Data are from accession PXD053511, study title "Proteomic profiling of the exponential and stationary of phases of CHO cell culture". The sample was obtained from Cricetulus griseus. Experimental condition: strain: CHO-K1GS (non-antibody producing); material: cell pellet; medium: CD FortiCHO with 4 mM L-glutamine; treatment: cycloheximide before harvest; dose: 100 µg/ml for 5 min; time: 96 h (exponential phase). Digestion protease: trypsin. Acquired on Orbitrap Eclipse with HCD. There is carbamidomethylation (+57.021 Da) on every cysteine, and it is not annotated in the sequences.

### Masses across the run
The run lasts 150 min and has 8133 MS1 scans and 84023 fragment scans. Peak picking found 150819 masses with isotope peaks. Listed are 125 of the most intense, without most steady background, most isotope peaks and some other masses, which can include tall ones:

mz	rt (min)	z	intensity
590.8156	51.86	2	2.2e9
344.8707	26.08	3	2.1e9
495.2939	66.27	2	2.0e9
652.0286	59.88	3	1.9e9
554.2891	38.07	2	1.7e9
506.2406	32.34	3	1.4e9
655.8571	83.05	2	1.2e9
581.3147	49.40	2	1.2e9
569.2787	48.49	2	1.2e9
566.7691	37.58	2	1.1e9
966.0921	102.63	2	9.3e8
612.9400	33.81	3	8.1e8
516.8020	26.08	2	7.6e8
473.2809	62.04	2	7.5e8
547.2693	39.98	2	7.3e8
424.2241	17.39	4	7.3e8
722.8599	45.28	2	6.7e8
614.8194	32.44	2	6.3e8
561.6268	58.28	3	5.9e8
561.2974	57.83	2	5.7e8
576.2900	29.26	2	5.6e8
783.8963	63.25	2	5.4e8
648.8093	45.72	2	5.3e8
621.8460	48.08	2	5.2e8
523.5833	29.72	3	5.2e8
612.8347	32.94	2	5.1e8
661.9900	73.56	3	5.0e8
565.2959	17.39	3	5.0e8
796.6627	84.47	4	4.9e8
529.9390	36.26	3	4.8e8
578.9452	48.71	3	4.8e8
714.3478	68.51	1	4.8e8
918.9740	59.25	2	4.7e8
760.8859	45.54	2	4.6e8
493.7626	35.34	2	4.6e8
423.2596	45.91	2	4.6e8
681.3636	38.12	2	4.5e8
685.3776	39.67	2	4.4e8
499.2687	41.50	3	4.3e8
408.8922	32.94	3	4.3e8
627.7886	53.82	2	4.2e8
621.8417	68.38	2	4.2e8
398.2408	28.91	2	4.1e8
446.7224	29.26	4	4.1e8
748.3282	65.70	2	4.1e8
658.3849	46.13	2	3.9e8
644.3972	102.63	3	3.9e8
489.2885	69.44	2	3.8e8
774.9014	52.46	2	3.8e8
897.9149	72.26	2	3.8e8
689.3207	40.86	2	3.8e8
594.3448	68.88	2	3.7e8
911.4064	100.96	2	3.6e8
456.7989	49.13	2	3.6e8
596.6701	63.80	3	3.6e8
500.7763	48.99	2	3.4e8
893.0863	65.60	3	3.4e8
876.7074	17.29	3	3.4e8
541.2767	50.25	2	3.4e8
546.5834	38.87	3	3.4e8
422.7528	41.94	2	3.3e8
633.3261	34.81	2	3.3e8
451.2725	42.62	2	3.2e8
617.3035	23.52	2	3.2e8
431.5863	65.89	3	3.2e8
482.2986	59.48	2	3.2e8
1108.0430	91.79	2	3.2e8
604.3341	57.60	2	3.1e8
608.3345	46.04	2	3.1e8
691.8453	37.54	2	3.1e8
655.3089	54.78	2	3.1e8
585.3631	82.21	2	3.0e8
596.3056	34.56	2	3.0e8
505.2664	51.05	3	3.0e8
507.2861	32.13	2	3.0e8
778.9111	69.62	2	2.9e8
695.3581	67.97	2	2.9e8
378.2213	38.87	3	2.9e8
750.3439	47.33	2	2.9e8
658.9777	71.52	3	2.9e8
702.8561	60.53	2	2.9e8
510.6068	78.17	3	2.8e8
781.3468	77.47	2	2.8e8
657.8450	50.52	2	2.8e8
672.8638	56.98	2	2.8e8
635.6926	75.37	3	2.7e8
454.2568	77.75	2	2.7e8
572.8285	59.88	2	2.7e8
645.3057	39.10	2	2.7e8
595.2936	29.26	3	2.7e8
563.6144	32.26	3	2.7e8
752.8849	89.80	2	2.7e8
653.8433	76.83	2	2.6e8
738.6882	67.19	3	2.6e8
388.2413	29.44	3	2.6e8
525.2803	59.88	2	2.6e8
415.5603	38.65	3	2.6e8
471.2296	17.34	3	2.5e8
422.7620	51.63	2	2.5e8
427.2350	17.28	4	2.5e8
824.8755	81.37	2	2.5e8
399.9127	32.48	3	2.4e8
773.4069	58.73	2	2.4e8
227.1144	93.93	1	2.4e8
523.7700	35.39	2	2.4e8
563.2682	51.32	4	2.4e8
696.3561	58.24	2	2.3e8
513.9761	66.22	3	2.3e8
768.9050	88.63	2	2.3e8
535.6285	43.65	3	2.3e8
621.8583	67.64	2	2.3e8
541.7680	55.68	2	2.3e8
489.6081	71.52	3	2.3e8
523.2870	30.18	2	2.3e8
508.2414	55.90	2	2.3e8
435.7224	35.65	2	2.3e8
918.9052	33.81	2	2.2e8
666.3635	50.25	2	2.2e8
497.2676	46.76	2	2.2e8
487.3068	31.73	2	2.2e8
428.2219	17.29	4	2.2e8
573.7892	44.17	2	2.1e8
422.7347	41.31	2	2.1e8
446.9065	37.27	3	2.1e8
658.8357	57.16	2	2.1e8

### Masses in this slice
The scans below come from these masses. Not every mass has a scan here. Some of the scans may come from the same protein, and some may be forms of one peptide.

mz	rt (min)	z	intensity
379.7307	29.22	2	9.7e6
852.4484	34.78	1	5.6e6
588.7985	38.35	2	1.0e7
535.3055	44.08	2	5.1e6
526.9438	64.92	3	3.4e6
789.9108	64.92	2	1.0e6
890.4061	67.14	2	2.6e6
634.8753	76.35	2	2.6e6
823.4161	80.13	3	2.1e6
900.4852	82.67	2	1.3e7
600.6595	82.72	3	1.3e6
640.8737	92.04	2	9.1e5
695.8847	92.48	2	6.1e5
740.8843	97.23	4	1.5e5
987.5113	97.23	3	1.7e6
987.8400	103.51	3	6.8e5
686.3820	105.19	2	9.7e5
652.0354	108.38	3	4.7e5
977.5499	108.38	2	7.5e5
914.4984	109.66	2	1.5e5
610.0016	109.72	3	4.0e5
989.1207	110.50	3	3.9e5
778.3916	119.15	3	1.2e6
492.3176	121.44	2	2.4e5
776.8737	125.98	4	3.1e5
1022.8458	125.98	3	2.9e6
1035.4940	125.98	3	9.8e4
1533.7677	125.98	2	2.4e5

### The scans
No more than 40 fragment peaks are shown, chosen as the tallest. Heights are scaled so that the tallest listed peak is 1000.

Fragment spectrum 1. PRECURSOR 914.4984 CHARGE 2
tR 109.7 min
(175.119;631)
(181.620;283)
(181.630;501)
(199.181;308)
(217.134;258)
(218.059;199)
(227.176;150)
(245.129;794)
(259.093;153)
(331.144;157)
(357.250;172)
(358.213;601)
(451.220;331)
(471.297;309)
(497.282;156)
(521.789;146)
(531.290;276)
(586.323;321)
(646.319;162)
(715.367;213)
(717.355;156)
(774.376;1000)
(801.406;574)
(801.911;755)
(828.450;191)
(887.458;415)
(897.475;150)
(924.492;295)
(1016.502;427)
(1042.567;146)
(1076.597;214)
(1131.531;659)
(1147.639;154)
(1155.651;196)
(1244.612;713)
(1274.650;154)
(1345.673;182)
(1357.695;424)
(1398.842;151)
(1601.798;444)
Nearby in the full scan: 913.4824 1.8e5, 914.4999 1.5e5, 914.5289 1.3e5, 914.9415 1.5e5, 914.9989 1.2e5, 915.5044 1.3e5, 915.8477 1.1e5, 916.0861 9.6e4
Identified fragments:
- y(1), 175.119
- a(2), 199.181
- int(PF-CO), 217.134
- b(2), 227.176
- int(PF), 245.129
- int(IPF), 358.213
- b(4), 471.297
- y(4), 531.290
- int(PFILD), 586.323
- y(5), 646.319
- int(PFILDE), 715.367
- y(6), 717.355
- y(7), 774.376
- y(14) 2+, 801.406
- y(14) 2+ isotope, 801.911
- y(8), 887.458
- y(9), 1016.502
- y(10), 1131.531
- y(11), 1244.612
- y(12), 1357.695
Sequence: IIPFILDEIGADVQER
Match confidence: confident
Source protein: Pyrroline-5-carboxylate reductase (Pycr2, G3HV63)

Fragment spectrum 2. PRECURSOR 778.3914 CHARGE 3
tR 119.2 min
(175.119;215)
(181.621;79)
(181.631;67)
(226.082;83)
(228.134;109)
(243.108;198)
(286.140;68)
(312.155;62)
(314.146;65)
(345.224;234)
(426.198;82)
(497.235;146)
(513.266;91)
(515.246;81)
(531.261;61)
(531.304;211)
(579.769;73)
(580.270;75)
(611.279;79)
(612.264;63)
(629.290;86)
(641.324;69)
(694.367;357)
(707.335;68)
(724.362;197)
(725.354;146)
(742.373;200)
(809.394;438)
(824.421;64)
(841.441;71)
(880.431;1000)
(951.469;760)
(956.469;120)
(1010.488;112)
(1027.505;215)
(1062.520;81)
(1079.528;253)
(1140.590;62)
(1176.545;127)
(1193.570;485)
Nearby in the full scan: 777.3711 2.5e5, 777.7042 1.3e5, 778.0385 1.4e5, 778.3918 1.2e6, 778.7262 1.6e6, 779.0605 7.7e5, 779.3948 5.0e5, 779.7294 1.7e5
Identified fragments:
- y(1), 175.119
- int(LN), 228.134
- int(NQ), 243.108
- int(VDA), 286.140
- b(3)-H2O, 312.155
- int(NQA), 314.146
- y(3), 345.224
- b(4)-H2O, 426.198
- b(5)-H2O, 497.235
- b(5), 515.246
- y(9)-H2O 2+, 531.261
- y(4), 531.304
- b(6)-H2O, 611.279
- b(6)-NH3, 612.264
- b(6), 629.290
- y(5), 694.367
- b(7)-H2O, 724.362
- b(7), 742.373
- y(6), 809.394
- b(8)-NH3, 824.421
- b(8), 841.441
- y(7), 880.431
- y(8), 951.469
- b(9), 956.469
- b(10)-NH3, 1010.488
- b(10), 1027.505
- y(9), 1079.528
- b(11), 1140.590
- y(10)-NH3, 1176.545
- y(10), 1193.570
Sequence: ESLNANIVDAINQAADYWGIR
Match confidence: confident
Source protein: Stomatin-like protein 2, mitochondrial (Stoml2, A0A9J7FG60)

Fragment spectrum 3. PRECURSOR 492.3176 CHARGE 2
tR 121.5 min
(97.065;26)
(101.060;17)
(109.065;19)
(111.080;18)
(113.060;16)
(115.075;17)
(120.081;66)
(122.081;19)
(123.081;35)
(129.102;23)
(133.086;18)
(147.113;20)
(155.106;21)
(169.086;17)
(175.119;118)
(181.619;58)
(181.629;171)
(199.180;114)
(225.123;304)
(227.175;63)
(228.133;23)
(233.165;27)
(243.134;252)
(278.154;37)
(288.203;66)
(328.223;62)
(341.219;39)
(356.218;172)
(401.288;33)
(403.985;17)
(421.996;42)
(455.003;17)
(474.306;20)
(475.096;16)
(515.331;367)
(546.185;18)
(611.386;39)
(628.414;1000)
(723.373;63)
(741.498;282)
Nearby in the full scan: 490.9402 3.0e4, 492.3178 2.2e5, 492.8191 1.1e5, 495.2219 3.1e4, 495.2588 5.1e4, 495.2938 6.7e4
Identified fragments:
- y(1), 175.119
- int(LI-CO), 199.180
- b(2)-H2O, 225.123
- int(LI), 227.175
- int(LN), 228.133
- b(2), 243.134
- y(2), 288.203
- a(3), 328.223
- int(ILN), 341.219
- b(3), 356.218
- y(3), 401.288
- y(4), 515.331
- y(5)-NH3, 611.386
- y(5), 628.414
- y(6), 741.498
Sequence: (ac)-SLILNILR
Match confidence: confident
Source protein: Mitochondrial fission regulator (Mtfr2, A0A9J7FFM4)

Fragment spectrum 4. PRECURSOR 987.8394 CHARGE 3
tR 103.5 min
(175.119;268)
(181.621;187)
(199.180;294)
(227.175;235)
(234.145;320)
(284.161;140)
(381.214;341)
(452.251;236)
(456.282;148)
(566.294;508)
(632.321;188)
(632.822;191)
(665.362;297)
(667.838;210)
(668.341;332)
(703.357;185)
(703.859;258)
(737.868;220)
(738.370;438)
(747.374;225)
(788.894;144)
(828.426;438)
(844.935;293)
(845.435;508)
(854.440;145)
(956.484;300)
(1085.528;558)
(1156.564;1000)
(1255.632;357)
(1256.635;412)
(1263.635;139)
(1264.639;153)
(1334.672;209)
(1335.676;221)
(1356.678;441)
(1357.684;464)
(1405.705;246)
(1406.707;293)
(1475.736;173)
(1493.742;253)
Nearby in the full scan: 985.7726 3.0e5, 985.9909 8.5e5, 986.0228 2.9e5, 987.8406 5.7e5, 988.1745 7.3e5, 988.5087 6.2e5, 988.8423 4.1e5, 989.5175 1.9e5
Identified fragments:
- a(2), 199.180
- b(2), 227.175
- y(2), 234.145
- y(3), 381.214
- y(4), 452.251
- b(5), 456.282
- y(5), 566.294
- b(13) 2+, 632.321
- b(13) 2+ isotope, 632.822
- y(6), 665.362
- b(14) 2+, 667.838
- b(14) 2+ isotope, 668.341
- b(15) 2+, 703.357
- b(15) 2+ isotope, 703.859
- b(16)-H2O 2+, 737.868
- y(7), 828.426
- b(18)-H2O 2+, 844.935
- b(18)-H2O 2+ isotope, 845.435
- y(8), 956.484
- y(9), 1085.528
- y(10), 1156.564
- y(11), 1255.632
- y(11) isotope, 1256.635
- b(13), 1263.635
- b(13) isotope, 1264.639
- b(14), 1334.672
- b(14) isotope, 1335.676
- y(12), 1356.678
- y(12) isotope, 1357.684
- b(15), 1405.705
- b(15) isotope, 1406.707
Sequence: ILASALAQHN(deam)GDAAASLTVAEQYVNAFSK
Match confidence: fairly confident
Source protein: Stomatin-like protein 2, mitochondrial (Stoml2, A0A9J7FG60)

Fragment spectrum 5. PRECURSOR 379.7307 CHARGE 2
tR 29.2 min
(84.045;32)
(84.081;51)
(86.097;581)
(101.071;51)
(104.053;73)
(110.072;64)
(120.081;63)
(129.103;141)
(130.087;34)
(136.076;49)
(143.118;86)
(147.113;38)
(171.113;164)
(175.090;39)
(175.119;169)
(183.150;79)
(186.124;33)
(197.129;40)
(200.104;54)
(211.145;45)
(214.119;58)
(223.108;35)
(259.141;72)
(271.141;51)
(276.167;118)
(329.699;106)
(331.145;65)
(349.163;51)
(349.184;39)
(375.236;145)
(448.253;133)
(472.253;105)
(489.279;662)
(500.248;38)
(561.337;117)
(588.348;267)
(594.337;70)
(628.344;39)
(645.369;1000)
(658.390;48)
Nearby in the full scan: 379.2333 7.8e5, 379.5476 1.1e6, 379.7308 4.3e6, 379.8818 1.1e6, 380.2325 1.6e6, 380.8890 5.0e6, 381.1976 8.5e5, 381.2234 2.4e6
Identified fragments:
- imm(L/I), 86.097
- a(2), 143.118
- b(2), 171.113
- y(1), 175.119
- int(VN-CO), 186.124
- int(VN), 214.119
- y(2)-NH3, 259.141
- int(GVN), 271.141
- y(2), 276.167
- y(3), 375.236
- y(4)-NH3, 472.253
- y(4), 489.279
- y(5), 588.348
- y(6)-NH3, 628.344
- y(6), 645.369
Sequence: LGVNVTR
Match confidence: confident
Source protein: Pyrroline-5-carboxylate reductase (Pycr2, G3HV63)

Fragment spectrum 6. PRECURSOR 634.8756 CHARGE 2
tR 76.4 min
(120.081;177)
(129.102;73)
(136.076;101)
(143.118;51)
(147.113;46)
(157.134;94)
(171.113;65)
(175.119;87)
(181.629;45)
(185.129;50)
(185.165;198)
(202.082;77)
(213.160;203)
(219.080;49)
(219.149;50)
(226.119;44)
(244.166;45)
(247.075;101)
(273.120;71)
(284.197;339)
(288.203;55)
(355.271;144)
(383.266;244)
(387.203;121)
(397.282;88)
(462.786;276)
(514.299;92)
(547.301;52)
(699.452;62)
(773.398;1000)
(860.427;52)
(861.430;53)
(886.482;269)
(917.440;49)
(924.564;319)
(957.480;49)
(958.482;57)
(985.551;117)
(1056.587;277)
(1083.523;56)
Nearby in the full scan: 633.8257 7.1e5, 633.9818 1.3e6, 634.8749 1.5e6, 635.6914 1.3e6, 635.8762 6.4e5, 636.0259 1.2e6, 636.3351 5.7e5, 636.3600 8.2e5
Identified fragments:
- int(VA-CO), 143.118
- int(VA), 171.113
- y(1), 175.119
- a(2), 185.165
- b(2), 213.160
- b(3), 284.197
- y(2), 288.203
- a(4), 355.271
- b(4), 383.266
- y(7) 2+, 387.203
- y(5), 547.301
- y(7), 773.398
- y(8), 886.482
- y(9), 985.551
- y(10), 1056.587
Sequence: LVAVIPEGAMLR
Match confidence: confident
Source protein: tRNA-t(6)A37 methylthiotransferase (Cdkal1, A0A8C2LWA2)

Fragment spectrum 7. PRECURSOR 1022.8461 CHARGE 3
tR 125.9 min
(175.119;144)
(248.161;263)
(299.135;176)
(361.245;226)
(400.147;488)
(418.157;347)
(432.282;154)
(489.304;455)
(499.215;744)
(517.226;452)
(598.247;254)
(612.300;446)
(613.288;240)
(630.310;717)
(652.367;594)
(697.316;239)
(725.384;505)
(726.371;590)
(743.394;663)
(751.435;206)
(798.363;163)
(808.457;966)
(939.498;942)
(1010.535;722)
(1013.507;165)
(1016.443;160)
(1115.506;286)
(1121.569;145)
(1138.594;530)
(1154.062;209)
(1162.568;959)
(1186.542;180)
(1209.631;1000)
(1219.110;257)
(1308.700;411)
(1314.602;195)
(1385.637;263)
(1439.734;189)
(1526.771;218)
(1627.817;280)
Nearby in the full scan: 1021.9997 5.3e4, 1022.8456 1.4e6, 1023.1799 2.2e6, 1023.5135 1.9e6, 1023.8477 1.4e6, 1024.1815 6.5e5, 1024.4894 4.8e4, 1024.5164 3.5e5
Identified fragments:
- y(2), 248.161
- int(PSN), 299.135
- y(3), 361.245
- b(4)-H2O, 400.147
- b(4), 418.157
- y(4), 432.282
- y(5), 489.304
- b(5)-H2O, 499.215
- b(5), 517.226
- int(PSNPSD), 598.247
- b(6)-H2O, 612.300
- b(6)-NH3, 613.288
- b(6), 630.310
- y(6), 652.367
- b(7)-H2O, 725.384
- b(7)-NH3, 726.371
- b(7), 743.394
- y(7), 751.435
- y(8), 808.457
- y(9), 939.498
- y(10), 1010.535
- y(20) 2+, 1013.507
- y(23)-NH3 2+, 1154.062
- y(23) 2+, 1162.568
- y(12), 1209.631
- y(24) 2+, 1219.110
- y(13), 1308.700
- y(14), 1439.734
- y(15), 1526.771
- y(16), 1627.817
Sequence: DSNTVLLPSNPSDVTSMVAQAMGVYGALTK
Match confidence: confident
Source protein: Stomatin-like protein 2, mitochondrial (Stoml2, A0A9J7FG60)

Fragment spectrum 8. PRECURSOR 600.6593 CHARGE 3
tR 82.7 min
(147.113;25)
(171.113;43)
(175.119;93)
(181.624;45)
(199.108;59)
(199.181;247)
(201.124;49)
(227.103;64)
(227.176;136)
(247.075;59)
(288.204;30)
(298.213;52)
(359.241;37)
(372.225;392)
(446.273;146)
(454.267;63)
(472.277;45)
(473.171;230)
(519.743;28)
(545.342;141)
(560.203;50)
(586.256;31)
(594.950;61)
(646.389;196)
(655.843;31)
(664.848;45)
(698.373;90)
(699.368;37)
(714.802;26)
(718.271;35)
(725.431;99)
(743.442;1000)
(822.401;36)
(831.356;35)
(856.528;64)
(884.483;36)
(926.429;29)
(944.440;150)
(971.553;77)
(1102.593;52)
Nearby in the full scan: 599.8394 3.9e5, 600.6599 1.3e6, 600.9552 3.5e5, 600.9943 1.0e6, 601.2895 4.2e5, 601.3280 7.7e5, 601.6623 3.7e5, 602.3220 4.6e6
Identified fragments:
- int(PT-CO), 171.113
- y(1), 175.119
- int(PT), 199.108
- a(2), 199.181
- int(TV), 201.124
- int(PE), 227.103
- b(2), 227.176
- int(MD), 247.075
- y(2), 288.204
- b(3), 298.213
- y(3), 359.241
- y(7) 2+, 372.225
- y(4), 446.273
- b(5)-H2O, 454.267
- b(5), 472.277
- int(PEMD), 473.171
- y(5), 545.342
- int(PEMDL), 586.256
- y(6), 646.389
- y(12)-H2O 2+, 655.843
- y(12) 2+, 664.848
- b(7), 698.373
- y(7)-H2O, 725.431
- y(7), 743.442
- y(8), 856.528
- b(9)-H2O, 926.429
- b(9), 944.440
- y(9), 971.553
- y(10), 1102.593
Sequence: IIASSPEMDLPTVSALR
Match confidence: confident
Source protein: Pyrroline-5-carboxylate reductase (Pycr2, G3HV63)

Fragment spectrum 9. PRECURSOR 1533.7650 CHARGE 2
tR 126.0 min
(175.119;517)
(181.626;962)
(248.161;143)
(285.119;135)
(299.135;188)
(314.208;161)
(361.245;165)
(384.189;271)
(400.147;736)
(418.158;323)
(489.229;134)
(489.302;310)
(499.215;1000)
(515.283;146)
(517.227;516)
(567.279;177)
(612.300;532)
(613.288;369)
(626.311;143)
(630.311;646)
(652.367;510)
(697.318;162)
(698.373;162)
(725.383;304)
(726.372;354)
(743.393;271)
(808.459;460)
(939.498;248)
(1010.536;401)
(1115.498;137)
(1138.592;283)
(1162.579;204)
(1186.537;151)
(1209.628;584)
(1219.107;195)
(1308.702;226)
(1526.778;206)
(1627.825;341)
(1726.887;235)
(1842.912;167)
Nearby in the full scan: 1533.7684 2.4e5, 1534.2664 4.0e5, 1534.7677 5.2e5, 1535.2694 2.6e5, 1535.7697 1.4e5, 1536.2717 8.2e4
Same neutral mass as scan 7, in a different charge state and at about the same time. The peaks in common include scan 7's y(9), y(10), y(12), y(13), y(15), y(16), y(23) 2+ and y(24) 2+.
Identified fragments:
- y(2), 248.161
- int(PSN), 299.135
- int(TVL), 314.208
- y(3), 361.245
- b(4)-H2O, 400.147
- b(4), 418.158
- a(5), 489.229
- y(5), 489.302
- b(5)-H2O, 499.215
- b(5), 517.227
- b(6)-H2O, 612.300
- b(6)-NH3, 613.288
- b(6), 630.311
- y(6), 652.367
- b(7)-H2O, 725.383
- b(7)-NH3, 726.372
- b(7), 743.393
- y(8), 808.459
- y(9), 939.498
- y(10), 1010.536
- y(23) 2+, 1162.579
- y(12), 1209.628
- y(24) 2+, 1219.107
- y(13), 1308.702
- y(15), 1526.778
- y(16), 1627.825
- y(17), 1726.887
Sequence: DSNTVLLPSNPSDVTSMVAQAMGVYGALTK
Match confidence: confident
Source protein: Stomatin-like protein 2, mitochondrial (Stoml2, A0A9J7FG60)

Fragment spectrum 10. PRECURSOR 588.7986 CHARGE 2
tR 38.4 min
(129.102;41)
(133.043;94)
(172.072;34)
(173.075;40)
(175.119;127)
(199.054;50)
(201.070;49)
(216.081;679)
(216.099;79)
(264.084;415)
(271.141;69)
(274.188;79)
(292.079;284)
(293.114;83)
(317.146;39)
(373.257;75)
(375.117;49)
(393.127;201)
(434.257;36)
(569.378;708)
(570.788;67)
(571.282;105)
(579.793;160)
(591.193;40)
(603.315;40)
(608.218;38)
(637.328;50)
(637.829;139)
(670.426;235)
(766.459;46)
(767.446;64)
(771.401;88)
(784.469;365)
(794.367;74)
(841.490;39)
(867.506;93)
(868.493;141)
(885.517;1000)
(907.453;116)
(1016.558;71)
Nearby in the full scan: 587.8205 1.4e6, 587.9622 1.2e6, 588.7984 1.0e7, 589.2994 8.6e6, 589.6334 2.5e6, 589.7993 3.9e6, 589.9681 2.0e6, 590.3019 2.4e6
Identified fragments:
- a(1), 133.043
- y(1), 175.119
- int(TN), 216.099
- a(2), 264.084
- y(2), 274.188
- b(2), 292.079
- int(TNT), 317.146
- y(3), 373.257
- b(3)-H2O, 375.117
- b(3), 393.127
- y(8)-H2O 2+, 434.257
- y(5), 569.378
- parent-H2O 2+, 579.793
- b(5)-NH3, 591.193
- b(5), 608.218
- y(6), 670.426
- y(7)-H2O, 766.459
- y(7)-NH3, 767.446
- y(7), 784.469
- y(8)-H2O, 867.506
- y(8)-NH3, 868.493
- y(8), 885.517
- y(9), 1016.558
Sequence: CMTNTPVVVR
Match confidence: confident
Source protein: Pyrroline-5-carboxylate reductase (Pycr2, G3HV63)

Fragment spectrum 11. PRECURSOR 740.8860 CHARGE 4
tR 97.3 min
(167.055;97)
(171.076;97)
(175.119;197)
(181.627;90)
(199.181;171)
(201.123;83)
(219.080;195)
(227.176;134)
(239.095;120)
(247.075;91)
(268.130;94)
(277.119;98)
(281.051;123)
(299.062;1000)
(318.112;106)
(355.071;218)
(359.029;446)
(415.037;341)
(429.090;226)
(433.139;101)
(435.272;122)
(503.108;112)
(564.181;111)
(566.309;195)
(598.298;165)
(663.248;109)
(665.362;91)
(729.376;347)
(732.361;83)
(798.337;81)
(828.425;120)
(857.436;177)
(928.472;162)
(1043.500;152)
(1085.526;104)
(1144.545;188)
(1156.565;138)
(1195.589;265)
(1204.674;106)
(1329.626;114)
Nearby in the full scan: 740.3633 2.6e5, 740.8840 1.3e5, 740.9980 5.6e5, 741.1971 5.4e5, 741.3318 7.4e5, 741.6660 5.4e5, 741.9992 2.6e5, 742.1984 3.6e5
Relative to scan 4, this peptide measures about 0.98 Da lighter. Recurring here: that scan's b(2), y(6), y(7), y(9) and y(10).
Identified fragments:
- a(2), 199.181
- b(2), 227.176
- y(6), 665.362
- y(7), 828.425
- y(9), 1085.526
- y(10), 1156.565
Sequence: ILASALAQHNGDAAASLTVAEQYVNAFSK
Match confidence: tentative
Source protein: Stomatin-like protein 2, mitochondrial (Stoml2, A0A9J7FG60), if the peptide is right
Looks chimeric with: DMGEMVTQGQTDAQYMFLR, 3+, precursor 741.00. Ions: y(1) 175.119, b(2) 247.075, b(4) 433.139, y(3) 435.272, b(5) 564.181, y(4) 566.309, b(6) 663.248, y(5) 729.376, y(6) 857.436, y(7) 928.472, y(8) 1043.500, y(9) 1144.545, y(11) 1329.626

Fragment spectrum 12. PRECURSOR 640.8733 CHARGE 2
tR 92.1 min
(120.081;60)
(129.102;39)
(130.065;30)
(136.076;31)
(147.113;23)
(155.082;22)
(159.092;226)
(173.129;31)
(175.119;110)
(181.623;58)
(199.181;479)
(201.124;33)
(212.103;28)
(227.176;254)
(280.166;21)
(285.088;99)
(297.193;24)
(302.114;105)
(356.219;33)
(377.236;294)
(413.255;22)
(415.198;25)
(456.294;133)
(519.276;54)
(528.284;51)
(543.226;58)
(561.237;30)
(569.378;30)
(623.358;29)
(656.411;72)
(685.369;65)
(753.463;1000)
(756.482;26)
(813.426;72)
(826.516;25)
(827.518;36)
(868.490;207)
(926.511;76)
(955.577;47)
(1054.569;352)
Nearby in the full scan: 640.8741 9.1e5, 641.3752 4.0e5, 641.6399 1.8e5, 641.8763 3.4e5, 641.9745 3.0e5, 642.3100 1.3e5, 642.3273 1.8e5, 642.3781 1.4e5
Identified fragments:
- imm(W), 159.092
- int(SL-CO), 173.129
- y(1), 175.119
- a(2), 199.181
- int(SL), 201.124
- b(2), 227.176
- int(WD), 302.114
- y(7) 2+, 377.236
- b(3), 413.255
- int(IWD), 415.198
- y(4), 456.294
- y(9)-NH3 2+, 519.276
- b(4), 528.284
- y(5), 569.378
- y(6), 656.411
- y(7), 753.463
- y(8), 868.490
- y(9), 1054.569
Sequence: LIWDPSLPALR
Match confidence: confident
Source protein: Mitochondrial fission regulator (Mtfr2, A0A9J7FFM4)
Looks chimeric with: LLELQYFISR, 2+, precursor 641.37. Ions: b(3) 356.219, y(5) 685.369, y(6) 813.426, y(7) 926.511

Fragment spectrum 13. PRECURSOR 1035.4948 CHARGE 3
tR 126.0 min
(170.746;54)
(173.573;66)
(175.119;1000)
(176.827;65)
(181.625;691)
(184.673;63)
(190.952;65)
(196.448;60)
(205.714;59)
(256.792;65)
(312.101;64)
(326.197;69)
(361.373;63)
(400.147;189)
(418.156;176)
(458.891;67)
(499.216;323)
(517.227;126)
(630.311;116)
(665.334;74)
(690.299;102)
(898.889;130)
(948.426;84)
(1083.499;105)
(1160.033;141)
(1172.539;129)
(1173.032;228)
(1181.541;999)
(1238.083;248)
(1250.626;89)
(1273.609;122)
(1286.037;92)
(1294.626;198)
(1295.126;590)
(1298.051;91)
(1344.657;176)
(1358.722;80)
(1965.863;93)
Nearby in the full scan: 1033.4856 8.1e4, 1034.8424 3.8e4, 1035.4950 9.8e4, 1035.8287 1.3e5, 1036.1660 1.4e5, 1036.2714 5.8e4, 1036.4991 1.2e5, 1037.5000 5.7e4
Identified fragments:
- b(4)-H2O, 400.147
- b(4), 418.156
- b(5)-H2O, 499.216
- b(5), 517.227
- b(6), 630.311
- y(23)-H2O 2+, 1172.539
- y(23)-NH3 2+, 1173.032
- y(23) 2+, 1181.541
- y(24) 2+, 1238.083
- y(25) 2+, 1294.626
- y(25) 2+ isotope, 1295.126
Sequence: DSNTVLLPSNPSDVTSMVAQAMGVYGALTK + a calcium ion in place of two protons (+37.947 Da) (site open)
Match confidence: tentative
Source protein: Stomatin-like protein 2, mitochondrial (Stoml2, A0A9J7FG60), if the peptide is right

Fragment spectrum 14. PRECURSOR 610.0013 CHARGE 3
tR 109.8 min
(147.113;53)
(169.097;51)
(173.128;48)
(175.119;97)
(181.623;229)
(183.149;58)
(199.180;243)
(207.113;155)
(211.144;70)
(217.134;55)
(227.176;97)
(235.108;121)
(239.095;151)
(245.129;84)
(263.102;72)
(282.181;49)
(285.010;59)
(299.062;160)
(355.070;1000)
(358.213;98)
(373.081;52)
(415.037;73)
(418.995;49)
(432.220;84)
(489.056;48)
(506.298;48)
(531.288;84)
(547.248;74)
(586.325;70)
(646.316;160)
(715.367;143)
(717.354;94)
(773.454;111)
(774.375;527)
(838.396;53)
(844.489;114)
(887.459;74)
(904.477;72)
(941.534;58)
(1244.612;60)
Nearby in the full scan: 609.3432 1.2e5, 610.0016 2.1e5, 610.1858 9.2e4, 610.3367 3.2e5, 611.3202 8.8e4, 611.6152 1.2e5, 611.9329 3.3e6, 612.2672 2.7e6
The same neutral mass as scan 1, in a different charge state and at about the same time. Recurring here: that scan's b(2), y(1), y(4), y(5), y(6), y(7), y(8) and y(11).
Identified fragments:
- y(1), 175.119
- a(2), 199.180
- b(2), 227.176
- int(IPF), 358.213
- y(3), 432.220
- y(4), 531.288
- int(PFILD), 586.325
- y(5), 646.316
- int(PFILDE), 715.367
- y(6), 717.354
- y(7), 774.375
- y(8), 887.459
- b(8), 941.534
- y(11), 1244.612
Sequence: IIPFILDEIGADVQER
Match confidence: confident
Source protein: Pyrroline-5-carboxylate reductase (Pycr2, G3HV63)

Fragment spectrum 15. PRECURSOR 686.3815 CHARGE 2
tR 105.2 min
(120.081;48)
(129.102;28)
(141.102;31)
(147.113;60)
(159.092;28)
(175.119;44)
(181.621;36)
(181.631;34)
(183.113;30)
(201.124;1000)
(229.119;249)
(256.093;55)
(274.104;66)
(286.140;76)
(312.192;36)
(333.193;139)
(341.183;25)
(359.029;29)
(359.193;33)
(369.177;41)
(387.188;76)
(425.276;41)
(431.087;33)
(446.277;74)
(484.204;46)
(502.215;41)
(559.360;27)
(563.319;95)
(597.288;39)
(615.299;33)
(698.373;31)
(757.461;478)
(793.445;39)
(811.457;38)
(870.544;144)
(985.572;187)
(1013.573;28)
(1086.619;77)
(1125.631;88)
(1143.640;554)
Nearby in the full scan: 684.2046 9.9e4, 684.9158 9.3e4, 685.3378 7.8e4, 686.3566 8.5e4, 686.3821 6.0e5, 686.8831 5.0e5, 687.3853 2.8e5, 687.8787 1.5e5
Identified fragments:
- y(1)-H2O, 129.102
- y(1), 147.113
- imm(W), 159.092
- a(2), 201.124
- b(2), 229.119
- int(GTD-H2O), 256.093
- int(GTD), 274.104
- b(3), 286.140
- int(LPT), 312.192
- y(2), 333.193
- a(4), 359.193
- b(4)-H2O, 369.177
- b(4), 387.188
- int(LPTL), 425.276
- y(3), 446.277
- b(5)-H2O, 484.204
- b(5), 502.215
- y(4), 559.360
- y(10)-H2O 2+, 563.319
- b(6)-H2O, 597.288
- b(6), 615.299
- y(6), 757.461
- y(7), 870.544
- y(8), 985.572
- y(9), 1086.619
- y(10)-H2O, 1125.631
- y(10), 1143.640
Sequence: DIGTDLPTLLWK
Match confidence: confident
Source protein: tRNA-t(6)A37 methylthiotransferase (Cdkal1, A0A8C2LWA2)

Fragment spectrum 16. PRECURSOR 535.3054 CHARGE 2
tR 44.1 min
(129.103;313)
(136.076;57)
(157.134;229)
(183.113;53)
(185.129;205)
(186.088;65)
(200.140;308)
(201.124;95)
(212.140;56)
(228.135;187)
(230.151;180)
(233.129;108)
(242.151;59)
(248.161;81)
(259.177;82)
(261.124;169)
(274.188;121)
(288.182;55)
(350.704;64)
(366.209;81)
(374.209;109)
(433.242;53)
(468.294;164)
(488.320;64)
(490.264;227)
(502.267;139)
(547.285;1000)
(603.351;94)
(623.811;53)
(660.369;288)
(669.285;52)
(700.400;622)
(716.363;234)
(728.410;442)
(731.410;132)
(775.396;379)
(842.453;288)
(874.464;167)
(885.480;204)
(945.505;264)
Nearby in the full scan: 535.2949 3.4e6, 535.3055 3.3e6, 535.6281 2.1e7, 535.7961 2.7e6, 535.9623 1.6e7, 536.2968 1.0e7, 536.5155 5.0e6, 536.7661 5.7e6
Identified fragments:
- a(2), 157.134
- b(2), 185.129
- b(3), 242.151
- y(6) 2+, 350.704
- y(4), 488.320
- y(5), 603.351
- y(6), 700.400
- y(8), 885.480
Sequence: ALGQPDTVLR
Match confidence: confident
Source protein: Ribonuclease inhibitor (Rnh1, A0A061IDQ0)
Looks chimeric with: TKPYIQVDIGGGQTK, 3+, precursor 535.63. Ions: b(2) 230.151, y(2) 248.161, y(4) 433.242, b(4) 490.264, y(6) 547.285, y(7) 660.369, b(6) 731.410, y(8) 775.396, y(9) 874.464, b(8) 945.505

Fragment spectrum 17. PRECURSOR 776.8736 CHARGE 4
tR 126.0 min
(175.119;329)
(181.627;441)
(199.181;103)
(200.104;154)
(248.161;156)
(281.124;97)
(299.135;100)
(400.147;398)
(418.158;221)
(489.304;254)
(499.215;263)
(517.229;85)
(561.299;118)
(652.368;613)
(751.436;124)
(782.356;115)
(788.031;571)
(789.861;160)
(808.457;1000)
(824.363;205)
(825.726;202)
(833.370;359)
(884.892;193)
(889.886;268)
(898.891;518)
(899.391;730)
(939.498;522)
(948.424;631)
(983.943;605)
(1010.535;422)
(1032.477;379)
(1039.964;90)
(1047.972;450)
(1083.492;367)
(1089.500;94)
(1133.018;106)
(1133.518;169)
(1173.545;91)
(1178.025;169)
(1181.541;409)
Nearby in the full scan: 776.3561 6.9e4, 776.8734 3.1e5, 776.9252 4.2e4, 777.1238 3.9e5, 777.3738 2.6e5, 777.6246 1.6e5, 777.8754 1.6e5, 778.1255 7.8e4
Identified fragments:
- int(AQ), 200.104
- y(2), 248.161
- int(PSN-H2O), 281.124
- int(PSN), 299.135
- b(4)-H2O, 400.147
- b(4), 418.158
- y(5), 489.304
- b(5)-H2O, 499.215
- b(5), 517.229
- y(6), 652.368
- y(7), 751.436
- y(8), 808.457
- y(9), 939.498
- y(19) 2+, 983.943
- y(10), 1010.535
- y(20) 2+, 1032.477
- y(21) 2+, 1089.500
- y(22) 2+, 1133.018
- y(22) 2+ isotope, 1133.518
- y(23) 2+, 1181.541
Sequence: DSNTVLLPSNPSDVTSMVAQAMGVYGALTK with a calcium ion in place of two protons (+37.947 Da); the site is not settled
Match confidence: tentative
Source protein: Stomatin-like protein 2, mitochondrial (Stoml2, A0A9J7FG60), if the peptide is right

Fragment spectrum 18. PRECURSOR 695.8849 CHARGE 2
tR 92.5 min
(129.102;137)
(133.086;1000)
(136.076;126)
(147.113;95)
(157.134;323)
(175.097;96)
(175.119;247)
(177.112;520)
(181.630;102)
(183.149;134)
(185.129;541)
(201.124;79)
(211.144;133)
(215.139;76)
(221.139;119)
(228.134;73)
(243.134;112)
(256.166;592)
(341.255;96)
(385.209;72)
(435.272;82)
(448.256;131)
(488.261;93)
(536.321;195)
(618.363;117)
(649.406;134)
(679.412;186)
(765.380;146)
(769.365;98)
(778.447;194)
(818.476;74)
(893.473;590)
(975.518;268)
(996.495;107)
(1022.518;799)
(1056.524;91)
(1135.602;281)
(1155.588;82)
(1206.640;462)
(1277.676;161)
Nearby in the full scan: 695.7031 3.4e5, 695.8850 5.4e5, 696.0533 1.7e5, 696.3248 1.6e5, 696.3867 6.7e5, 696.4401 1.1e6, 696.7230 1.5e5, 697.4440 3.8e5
Identified fragments:
- a(2), 157.134
- y(1), 175.119
- b(2), 185.129
- int(LT), 215.139
- int(LE), 243.134
- b(3), 256.166
- int(AALE), 385.209
- y(3), 435.272
- y(4), 536.321
- y(5), 649.406
- y(6), 778.447
- y(7), 893.473
- y(8), 1022.518
- y(9), 1135.602
- y(10), 1206.640
- y(11), 1277.676
Sequence: IAALEDELTFLR
Match confidence: confident
Source protein: Mitochondrial fission regulator (Mtfr2, A0A9J7FFM4)

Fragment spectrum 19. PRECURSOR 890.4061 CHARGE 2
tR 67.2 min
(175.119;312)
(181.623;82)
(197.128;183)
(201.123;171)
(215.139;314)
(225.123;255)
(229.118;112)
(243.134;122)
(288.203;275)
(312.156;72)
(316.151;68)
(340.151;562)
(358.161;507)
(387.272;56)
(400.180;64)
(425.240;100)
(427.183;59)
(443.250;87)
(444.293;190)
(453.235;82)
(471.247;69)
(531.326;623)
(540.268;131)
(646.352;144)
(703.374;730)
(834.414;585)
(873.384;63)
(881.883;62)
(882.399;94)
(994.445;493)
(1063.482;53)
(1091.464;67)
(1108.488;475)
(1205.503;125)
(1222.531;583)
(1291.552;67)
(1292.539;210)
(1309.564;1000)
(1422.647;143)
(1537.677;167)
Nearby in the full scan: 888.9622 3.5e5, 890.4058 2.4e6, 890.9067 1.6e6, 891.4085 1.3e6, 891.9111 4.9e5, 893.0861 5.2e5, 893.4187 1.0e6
Identified fragments:
- y(1), 175.119
- int(LS), 201.123
- a(2), 215.139
- b(2)-H2O, 225.123
- int(LD), 229.118
- b(2), 243.134
- y(2), 288.203
- int(DLS), 316.151
- b(3)-H2O, 340.151
- b(3), 358.161
- y(3), 387.272
- a(4), 443.250
- y(4), 444.293
- b(4)-H2O, 453.235
- b(4), 471.247
- y(5), 531.326
- b(5)-H2O, 540.268
- y(6), 646.352
- y(7), 703.374
- y(8), 834.414
- parent-NH3 2+, 881.883
- y(9), 994.445
- y(10)-NH3, 1091.464
- y(10), 1108.488
- y(11)-NH3, 1205.503
- y(11), 1222.531
- y(12)-H2O, 1291.552
- y(12)-NH3, 1292.539
- y(12), 1309.564
- y(13), 1422.647
- y(14), 1537.677
Sequence: ELDLSNNCMGDSGVLR
Match confidence: confident
Source protein: Ribonuclease inhibitor (Rnh1, A0A061IDQ0)

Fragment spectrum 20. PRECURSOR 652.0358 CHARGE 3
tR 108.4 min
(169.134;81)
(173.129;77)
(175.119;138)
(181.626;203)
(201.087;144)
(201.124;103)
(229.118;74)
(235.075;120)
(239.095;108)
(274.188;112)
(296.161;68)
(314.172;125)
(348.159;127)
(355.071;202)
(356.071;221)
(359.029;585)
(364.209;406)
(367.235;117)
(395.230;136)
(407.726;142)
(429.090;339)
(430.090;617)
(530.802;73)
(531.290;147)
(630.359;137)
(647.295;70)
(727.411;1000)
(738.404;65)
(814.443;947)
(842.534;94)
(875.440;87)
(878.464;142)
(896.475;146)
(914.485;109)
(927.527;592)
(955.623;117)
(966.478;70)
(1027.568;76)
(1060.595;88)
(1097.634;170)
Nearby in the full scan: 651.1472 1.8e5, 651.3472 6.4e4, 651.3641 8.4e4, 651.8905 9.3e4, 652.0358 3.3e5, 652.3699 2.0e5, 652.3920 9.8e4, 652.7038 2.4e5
Identified fragments:
- int(LS-CO), 173.129
- y(1), 175.119
- b(2), 201.087
- int(LS), 201.124
- int(VE), 229.118
- y(2), 274.188
- b(3)-H2O, 296.161
- b(3), 314.172
- y(6) 2+, 364.209
- b(4)-H2O, 395.230
- y(7) 2+, 407.726
- y(4), 531.290
- y(5), 630.359
- y(6), 727.411
- b(7)-H2O, 738.404
- y(7), 814.443
- b(9)-H2O, 896.475
- b(9), 914.485
- y(8), 927.527
- b(10), 1027.568
- y(10), 1097.634
Sequence: EALVETLTGILSPVQEVR
Match confidence: confident
Source protein: Importin-9 isoform X1 (Ipo9, A0A9J7G467)

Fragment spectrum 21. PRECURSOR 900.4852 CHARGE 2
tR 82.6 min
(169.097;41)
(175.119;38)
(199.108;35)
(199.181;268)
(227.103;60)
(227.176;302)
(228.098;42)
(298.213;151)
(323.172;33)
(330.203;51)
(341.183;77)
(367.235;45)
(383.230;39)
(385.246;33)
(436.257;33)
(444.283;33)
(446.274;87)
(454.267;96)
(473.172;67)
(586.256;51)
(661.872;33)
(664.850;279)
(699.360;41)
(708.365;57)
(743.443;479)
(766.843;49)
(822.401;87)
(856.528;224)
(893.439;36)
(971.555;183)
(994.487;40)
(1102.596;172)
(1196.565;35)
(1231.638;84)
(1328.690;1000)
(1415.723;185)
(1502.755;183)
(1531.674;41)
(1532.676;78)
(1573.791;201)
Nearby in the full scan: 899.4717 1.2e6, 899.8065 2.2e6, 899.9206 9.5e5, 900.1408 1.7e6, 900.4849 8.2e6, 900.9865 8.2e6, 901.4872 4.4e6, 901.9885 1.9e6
The same neutral mass as scan 8, at another charge and at about the same time. The peaks in common include that scan's b(3), y(1), y(4), y(7), y(8), y(9), y(10) and y(12) 2+.
Identified fragments:
- y(1), 175.119
- int(PT), 199.108
- a(2), 199.181
- int(PE), 227.103
- b(2), 227.176
- b(3), 298.213
- b(4)-H2O, 367.235
- b(4), 385.246
- y(4), 446.274
- b(5)-H2O, 454.267
- int(PEMD), 473.172
- int(PEMDL), 586.256
- y(12) 2+, 664.850
- y(13)-H2O 2+, 699.360
- y(13) 2+, 708.365
- y(7), 743.443
- y(8), 856.528
- y(9), 971.555
- y(10), 1102.596
- y(11), 1231.638
- y(12), 1328.690
- y(13), 1415.723
- y(14), 1502.755
- y(15), 1573.791
Sequence: IIASSPEMDLPTVSALR
Match confidence: confident
Source protein: Pyrroline-5-carboxylate reductase (Pycr2, G3HV63)
Looks chimeric with: LVDFEAMTAPGSEAFSK, 2+, precursor 900.43. Ions: y(8) 822.401, y(9) 893.439, y(10) 994.487, y(12) 1196.565

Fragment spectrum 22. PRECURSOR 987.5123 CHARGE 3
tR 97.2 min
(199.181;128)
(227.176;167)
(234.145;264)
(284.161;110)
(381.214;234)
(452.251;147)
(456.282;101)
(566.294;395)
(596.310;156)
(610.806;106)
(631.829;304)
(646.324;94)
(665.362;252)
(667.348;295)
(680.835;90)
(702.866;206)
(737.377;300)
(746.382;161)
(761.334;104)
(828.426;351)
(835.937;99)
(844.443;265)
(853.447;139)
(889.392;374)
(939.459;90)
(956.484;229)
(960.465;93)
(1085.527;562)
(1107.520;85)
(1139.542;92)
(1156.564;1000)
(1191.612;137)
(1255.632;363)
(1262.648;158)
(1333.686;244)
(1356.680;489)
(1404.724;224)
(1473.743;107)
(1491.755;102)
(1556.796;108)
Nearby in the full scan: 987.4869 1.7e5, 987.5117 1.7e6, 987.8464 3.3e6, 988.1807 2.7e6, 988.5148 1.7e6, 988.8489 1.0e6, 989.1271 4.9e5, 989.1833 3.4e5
Compared with scan 4, the neutral mass is about 0.98 Da lighter. The peaks in common include scan 4's y(5), y(6), y(7), y(8), y(9), y(10), y(11) and y(12). Shifted by that mass, divided by the ion's charge: scan 4's b(13) to 1262.648, b(13) 2+ to 631.829, b(14) to 1333.686, b(14) 2+ to 667.348, b(15) to 1404.724.
Identified fragments:
- a(2), 199.181
- b(2), 227.176
- y(2), 234.145
- y(3), 381.214
- y(4), 452.251
- b(5), 456.282
- y(5), 566.294
- b(12) 2+, 596.310
- b(13) 2+, 631.829
- y(6), 665.362
- b(14) 2+, 667.348
- b(15) 2+, 702.866
- b(16)-H2O 2+, 737.377
- b(16) 2+, 746.382
- y(7), 828.426
- b(18)-H2O 2+, 844.443
- b(18) 2+, 853.447
- y(8)-NH3, 939.459
- y(8), 956.484
- y(9), 1085.527
- y(10)-NH3, 1139.542
- y(10), 1156.564
- b(12), 1191.612
- y(11), 1255.632
- b(13), 1262.648
- b(14), 1333.686
- y(12), 1356.680
- b(15), 1404.724
- b(16)-H2O, 1473.743
- b(16), 1491.755
- y(14), 1556.796
Sequence: ILASALAQHNGDAAASLTVAEQYVNAFSK
Match confidence: confident
Source protein: Stomatin-like protein 2, mitochondrial (Stoml2, A0A9J7FG60)

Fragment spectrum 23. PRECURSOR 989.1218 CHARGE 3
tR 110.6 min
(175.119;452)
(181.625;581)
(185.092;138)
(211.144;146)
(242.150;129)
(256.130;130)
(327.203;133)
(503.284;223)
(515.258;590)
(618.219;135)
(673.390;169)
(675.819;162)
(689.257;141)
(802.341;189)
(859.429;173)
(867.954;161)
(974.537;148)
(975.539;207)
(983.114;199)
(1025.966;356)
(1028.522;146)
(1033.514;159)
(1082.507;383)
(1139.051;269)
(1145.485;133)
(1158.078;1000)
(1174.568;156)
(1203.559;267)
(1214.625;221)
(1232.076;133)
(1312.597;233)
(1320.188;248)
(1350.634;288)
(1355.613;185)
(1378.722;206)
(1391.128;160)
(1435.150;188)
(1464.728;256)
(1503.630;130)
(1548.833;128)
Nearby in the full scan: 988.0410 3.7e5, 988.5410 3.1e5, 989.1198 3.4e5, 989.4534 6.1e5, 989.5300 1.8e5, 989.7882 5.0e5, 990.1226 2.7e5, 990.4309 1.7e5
Identified fragments:
- y(1), 175.119
- b(2), 185.092
- b(3), 256.130
- y(4), 515.258
- b(6), 618.219
- y(11) 2+, 675.819
- b(7), 689.257
- b(8), 802.341
- y(7), 859.429
- parent-H2O 3+, 983.114
- y(17) 2+, 1025.966
- y(18) 2+, 1082.507
- y(19) 2+, 1139.051
- b(11), 1145.485
- y(20) 2+, 1174.568
- y(10), 1203.559
- y(21) 2+, 1232.076
- y(11), 1350.634
- y(23) 2+, 1355.613
- y(24) 2+, 1391.128
Sequence: PSASCDALLDDIEDIFSQEESKPQDR
Match confidence: confident
Source protein: tRNA-t(6)A37 methylthiotransferase (Cdkal1, A0A8C2LWA2)

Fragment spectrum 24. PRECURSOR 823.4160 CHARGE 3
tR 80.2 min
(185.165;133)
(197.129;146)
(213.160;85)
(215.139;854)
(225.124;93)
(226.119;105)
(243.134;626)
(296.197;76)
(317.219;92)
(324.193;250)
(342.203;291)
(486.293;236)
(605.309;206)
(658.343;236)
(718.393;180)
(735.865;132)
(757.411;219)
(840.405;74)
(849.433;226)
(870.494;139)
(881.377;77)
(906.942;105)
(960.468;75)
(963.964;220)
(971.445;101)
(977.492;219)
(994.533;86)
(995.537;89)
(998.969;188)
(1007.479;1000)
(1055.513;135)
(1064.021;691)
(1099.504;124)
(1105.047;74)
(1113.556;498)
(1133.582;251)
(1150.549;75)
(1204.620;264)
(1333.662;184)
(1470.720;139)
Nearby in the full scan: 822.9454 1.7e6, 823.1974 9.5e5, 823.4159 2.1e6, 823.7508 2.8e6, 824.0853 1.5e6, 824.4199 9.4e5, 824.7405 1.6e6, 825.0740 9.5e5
Identified fragments:
- int(IV-CO), 185.165
- int(IV), 213.160
- a(2), 215.139
- b(2)-H2O, 225.124
- b(2), 243.134
- y(3), 317.219
- b(3)-H2O, 324.193
- b(3), 342.203
- y(5), 605.309
- y(6), 718.393
- y(13) 2+, 735.865
- y(7), 849.433
- y(16) 2+, 906.942
- y(8)-NH3, 960.468
- y(17) 2+, 963.964
- y(8), 977.492
- y(18)-NH3 2+, 998.969
- y(18) 2+, 1007.479
- y(19)-NH3 2+, 1055.513
- y(19) 2+, 1064.021
- y(20)-NH3 2+, 1105.047
- y(20) 2+, 1113.556
- y(10), 1133.582
- y(11), 1204.620
- y(12), 1333.662
- y(13), 1470.720
Sequence: EIVLSNNDLHEAGVQMLCQGLK
Match confidence: confident
Source protein: Ribonuclease inhibitor (Rnh1, A0A061IDQ0)
Looks chimeric with: ALASCHSLMQLDDGTLVGDPLEK, 3+, precursor 824.07. Ions: y(4) 486.293, y(6) 658.343, y(7) 757.411, b(8) 840.405, y(8) 870.494, b(9) 971.445, b(10) 1099.504

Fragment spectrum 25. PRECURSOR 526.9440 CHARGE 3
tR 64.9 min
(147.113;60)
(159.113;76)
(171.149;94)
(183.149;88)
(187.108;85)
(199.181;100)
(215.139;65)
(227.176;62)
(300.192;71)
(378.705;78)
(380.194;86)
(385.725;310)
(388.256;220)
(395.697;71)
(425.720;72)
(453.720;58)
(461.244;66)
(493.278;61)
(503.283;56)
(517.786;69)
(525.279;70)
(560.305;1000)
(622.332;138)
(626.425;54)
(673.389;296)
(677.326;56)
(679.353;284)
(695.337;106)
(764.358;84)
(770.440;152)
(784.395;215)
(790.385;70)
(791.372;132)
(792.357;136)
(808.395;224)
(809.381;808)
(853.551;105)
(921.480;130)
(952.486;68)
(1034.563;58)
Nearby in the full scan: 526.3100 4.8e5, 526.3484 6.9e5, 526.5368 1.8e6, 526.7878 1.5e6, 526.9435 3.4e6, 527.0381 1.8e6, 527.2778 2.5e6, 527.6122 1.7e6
Identified fragments:
- y(1), 147.113
- y(3) 2+, 159.113
- a(2), 215.139
- y(3)-NH3, 300.192
- b(3), 380.194
- y(8) 2+, 385.725
- y(4), 388.256
- b(8) 2+, 453.720
- b(4), 493.278
- y(5), 503.283
- y(6), 560.305
- y(7), 673.389
- b(6)-H2O, 677.326
- b(6), 695.337
- y(8), 770.440
- b(7)-H2O, 791.372
- b(7)-NH3, 792.357
- b(7), 809.381
Sequence: ELHLSDNPLGDAGLK
Match confidence: confident
Source protein: Ribonuclease inhibitor (Rnh1, A0A061IDQ0)
Looks chimeric with: NSDRTPLVSVLLEGPPHSGK, 4+, precursor 526.54. Ions: y(5) 525.279, y(6) 622.332, y(7) 679.353, b(7) 784.395, y(8) 808.395, y(9) 921.480, y(10) 1034.563

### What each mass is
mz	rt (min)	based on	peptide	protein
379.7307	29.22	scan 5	LGVNVTR	Pycr2
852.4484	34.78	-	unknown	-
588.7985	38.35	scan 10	CMTNTPVVVR	Pycr2
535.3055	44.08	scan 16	ALGQPDTVLR	Rnh1
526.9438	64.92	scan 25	ELHLSDNPLGDAGLK	Rnh1
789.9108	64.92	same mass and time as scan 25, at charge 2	ELHLSDNPLGDAGLK	Rnh1
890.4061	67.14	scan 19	ELDLSNNCMGDSGVLR	Rnh1
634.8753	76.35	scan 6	LVAVIPEGAMLR	Cdkal1
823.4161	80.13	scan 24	EIVLSNNDLHEAGVQMLCQGLK	Rnh1
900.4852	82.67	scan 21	IIASSPEMDLPTVSALR	Pycr2
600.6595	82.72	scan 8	IIASSPEMDLPTVSALR	Pycr2
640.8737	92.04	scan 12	LIWDPSLPALR	Mtfr2
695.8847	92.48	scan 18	IAALEDELTFLR	Mtfr2
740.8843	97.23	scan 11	ILASALAQHNGDAAASLTVAEQYVNAFSK (uncertain)	Stoml2, if the peptide is right
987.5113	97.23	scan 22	ILASALAQHNGDAAASLTVAEQYVNAFSK	Stoml2
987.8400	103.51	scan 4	ILASALAQHN(deam)GDAAASLTVAEQYVNAFSK	Stoml2
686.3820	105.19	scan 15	DIGTDLPTLLWK	Cdkal1
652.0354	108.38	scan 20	EALVETLTGILSPVQEVR	Ipo9
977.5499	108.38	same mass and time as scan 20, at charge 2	EALVETLTGILSPVQEVR	Ipo9
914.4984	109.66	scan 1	IIPFILDEIGADVQER	Pycr2
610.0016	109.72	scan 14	IIPFILDEIGADVQER	Pycr2
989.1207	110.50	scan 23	PSASCDALLDDIEDIFSQEESKPQDR	Cdkal1
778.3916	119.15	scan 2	ESLNANIVDAINQAADYWGIR	Stoml2
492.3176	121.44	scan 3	(ac)-SLILNILR	Mtfr2
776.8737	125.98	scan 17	DSNTVLLPSNPSDVTSMVAQAMGVYGALTK with a calcium ion in place of two protons (+37.947 Da); the site is not settled (only a guess)	Stoml2, if the peptide is right
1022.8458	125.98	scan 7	DSNTVLLPSNPSDVTSMVAQAMGVYGALTK	Stoml2
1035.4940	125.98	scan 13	DSNTVLLPSNPSDVTSMVAQAMGVYGALTK and a calcium ion in place of two protons (+37.947 Da), position not fixed by the fragments (only a guess)	Stoml2, if the peptide is right
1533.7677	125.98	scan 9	DSNTVLLPSNPSDVTSMVAQAMGVYGALTK	Stoml2

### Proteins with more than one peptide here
- Scans 1, 5, 8, 10, 14 and 21: 4 peptides of Pyrroline-5-carboxylate reductase (Pycr2, G3HV63). These scans cover residues 30-46, 48-54, 74-89 and 120-129 of its 320 residues.
- Scans 2, 4, 7, 9 and 22: 3 peptides of Stomatin-like protein 2, mitochondrial (Stoml2, A0A9J7FG60). These scans cover residues 151-171, 260-288 and 292-321 of its 353 residues. Scans 11, 13 and 17 may belong here too.
- Scans 3, 12 and 18: 3 peptides of Mitochondrial fission regulator (Mtfr2, A0A9J7FFM4). These scans cover residues 19-26, 131-141 and 160-171 of its 364 residues.
- Scans 6, 15 and 23: 3 peptides of tRNA-t(6)A37 methylthiotransferase (Cdkal1, A0A8C2LWA2). These scans cover residues 2-27 and 265-288 of its 581 residues.
- Scans 16, 19, 24 and 25: 4 peptides of Ribonuclease inhibitor (Rnh1, A0A061IDQ0). These scans cover residues 150-164, 207-228, 397-406 and 435-450 of its 494 residues.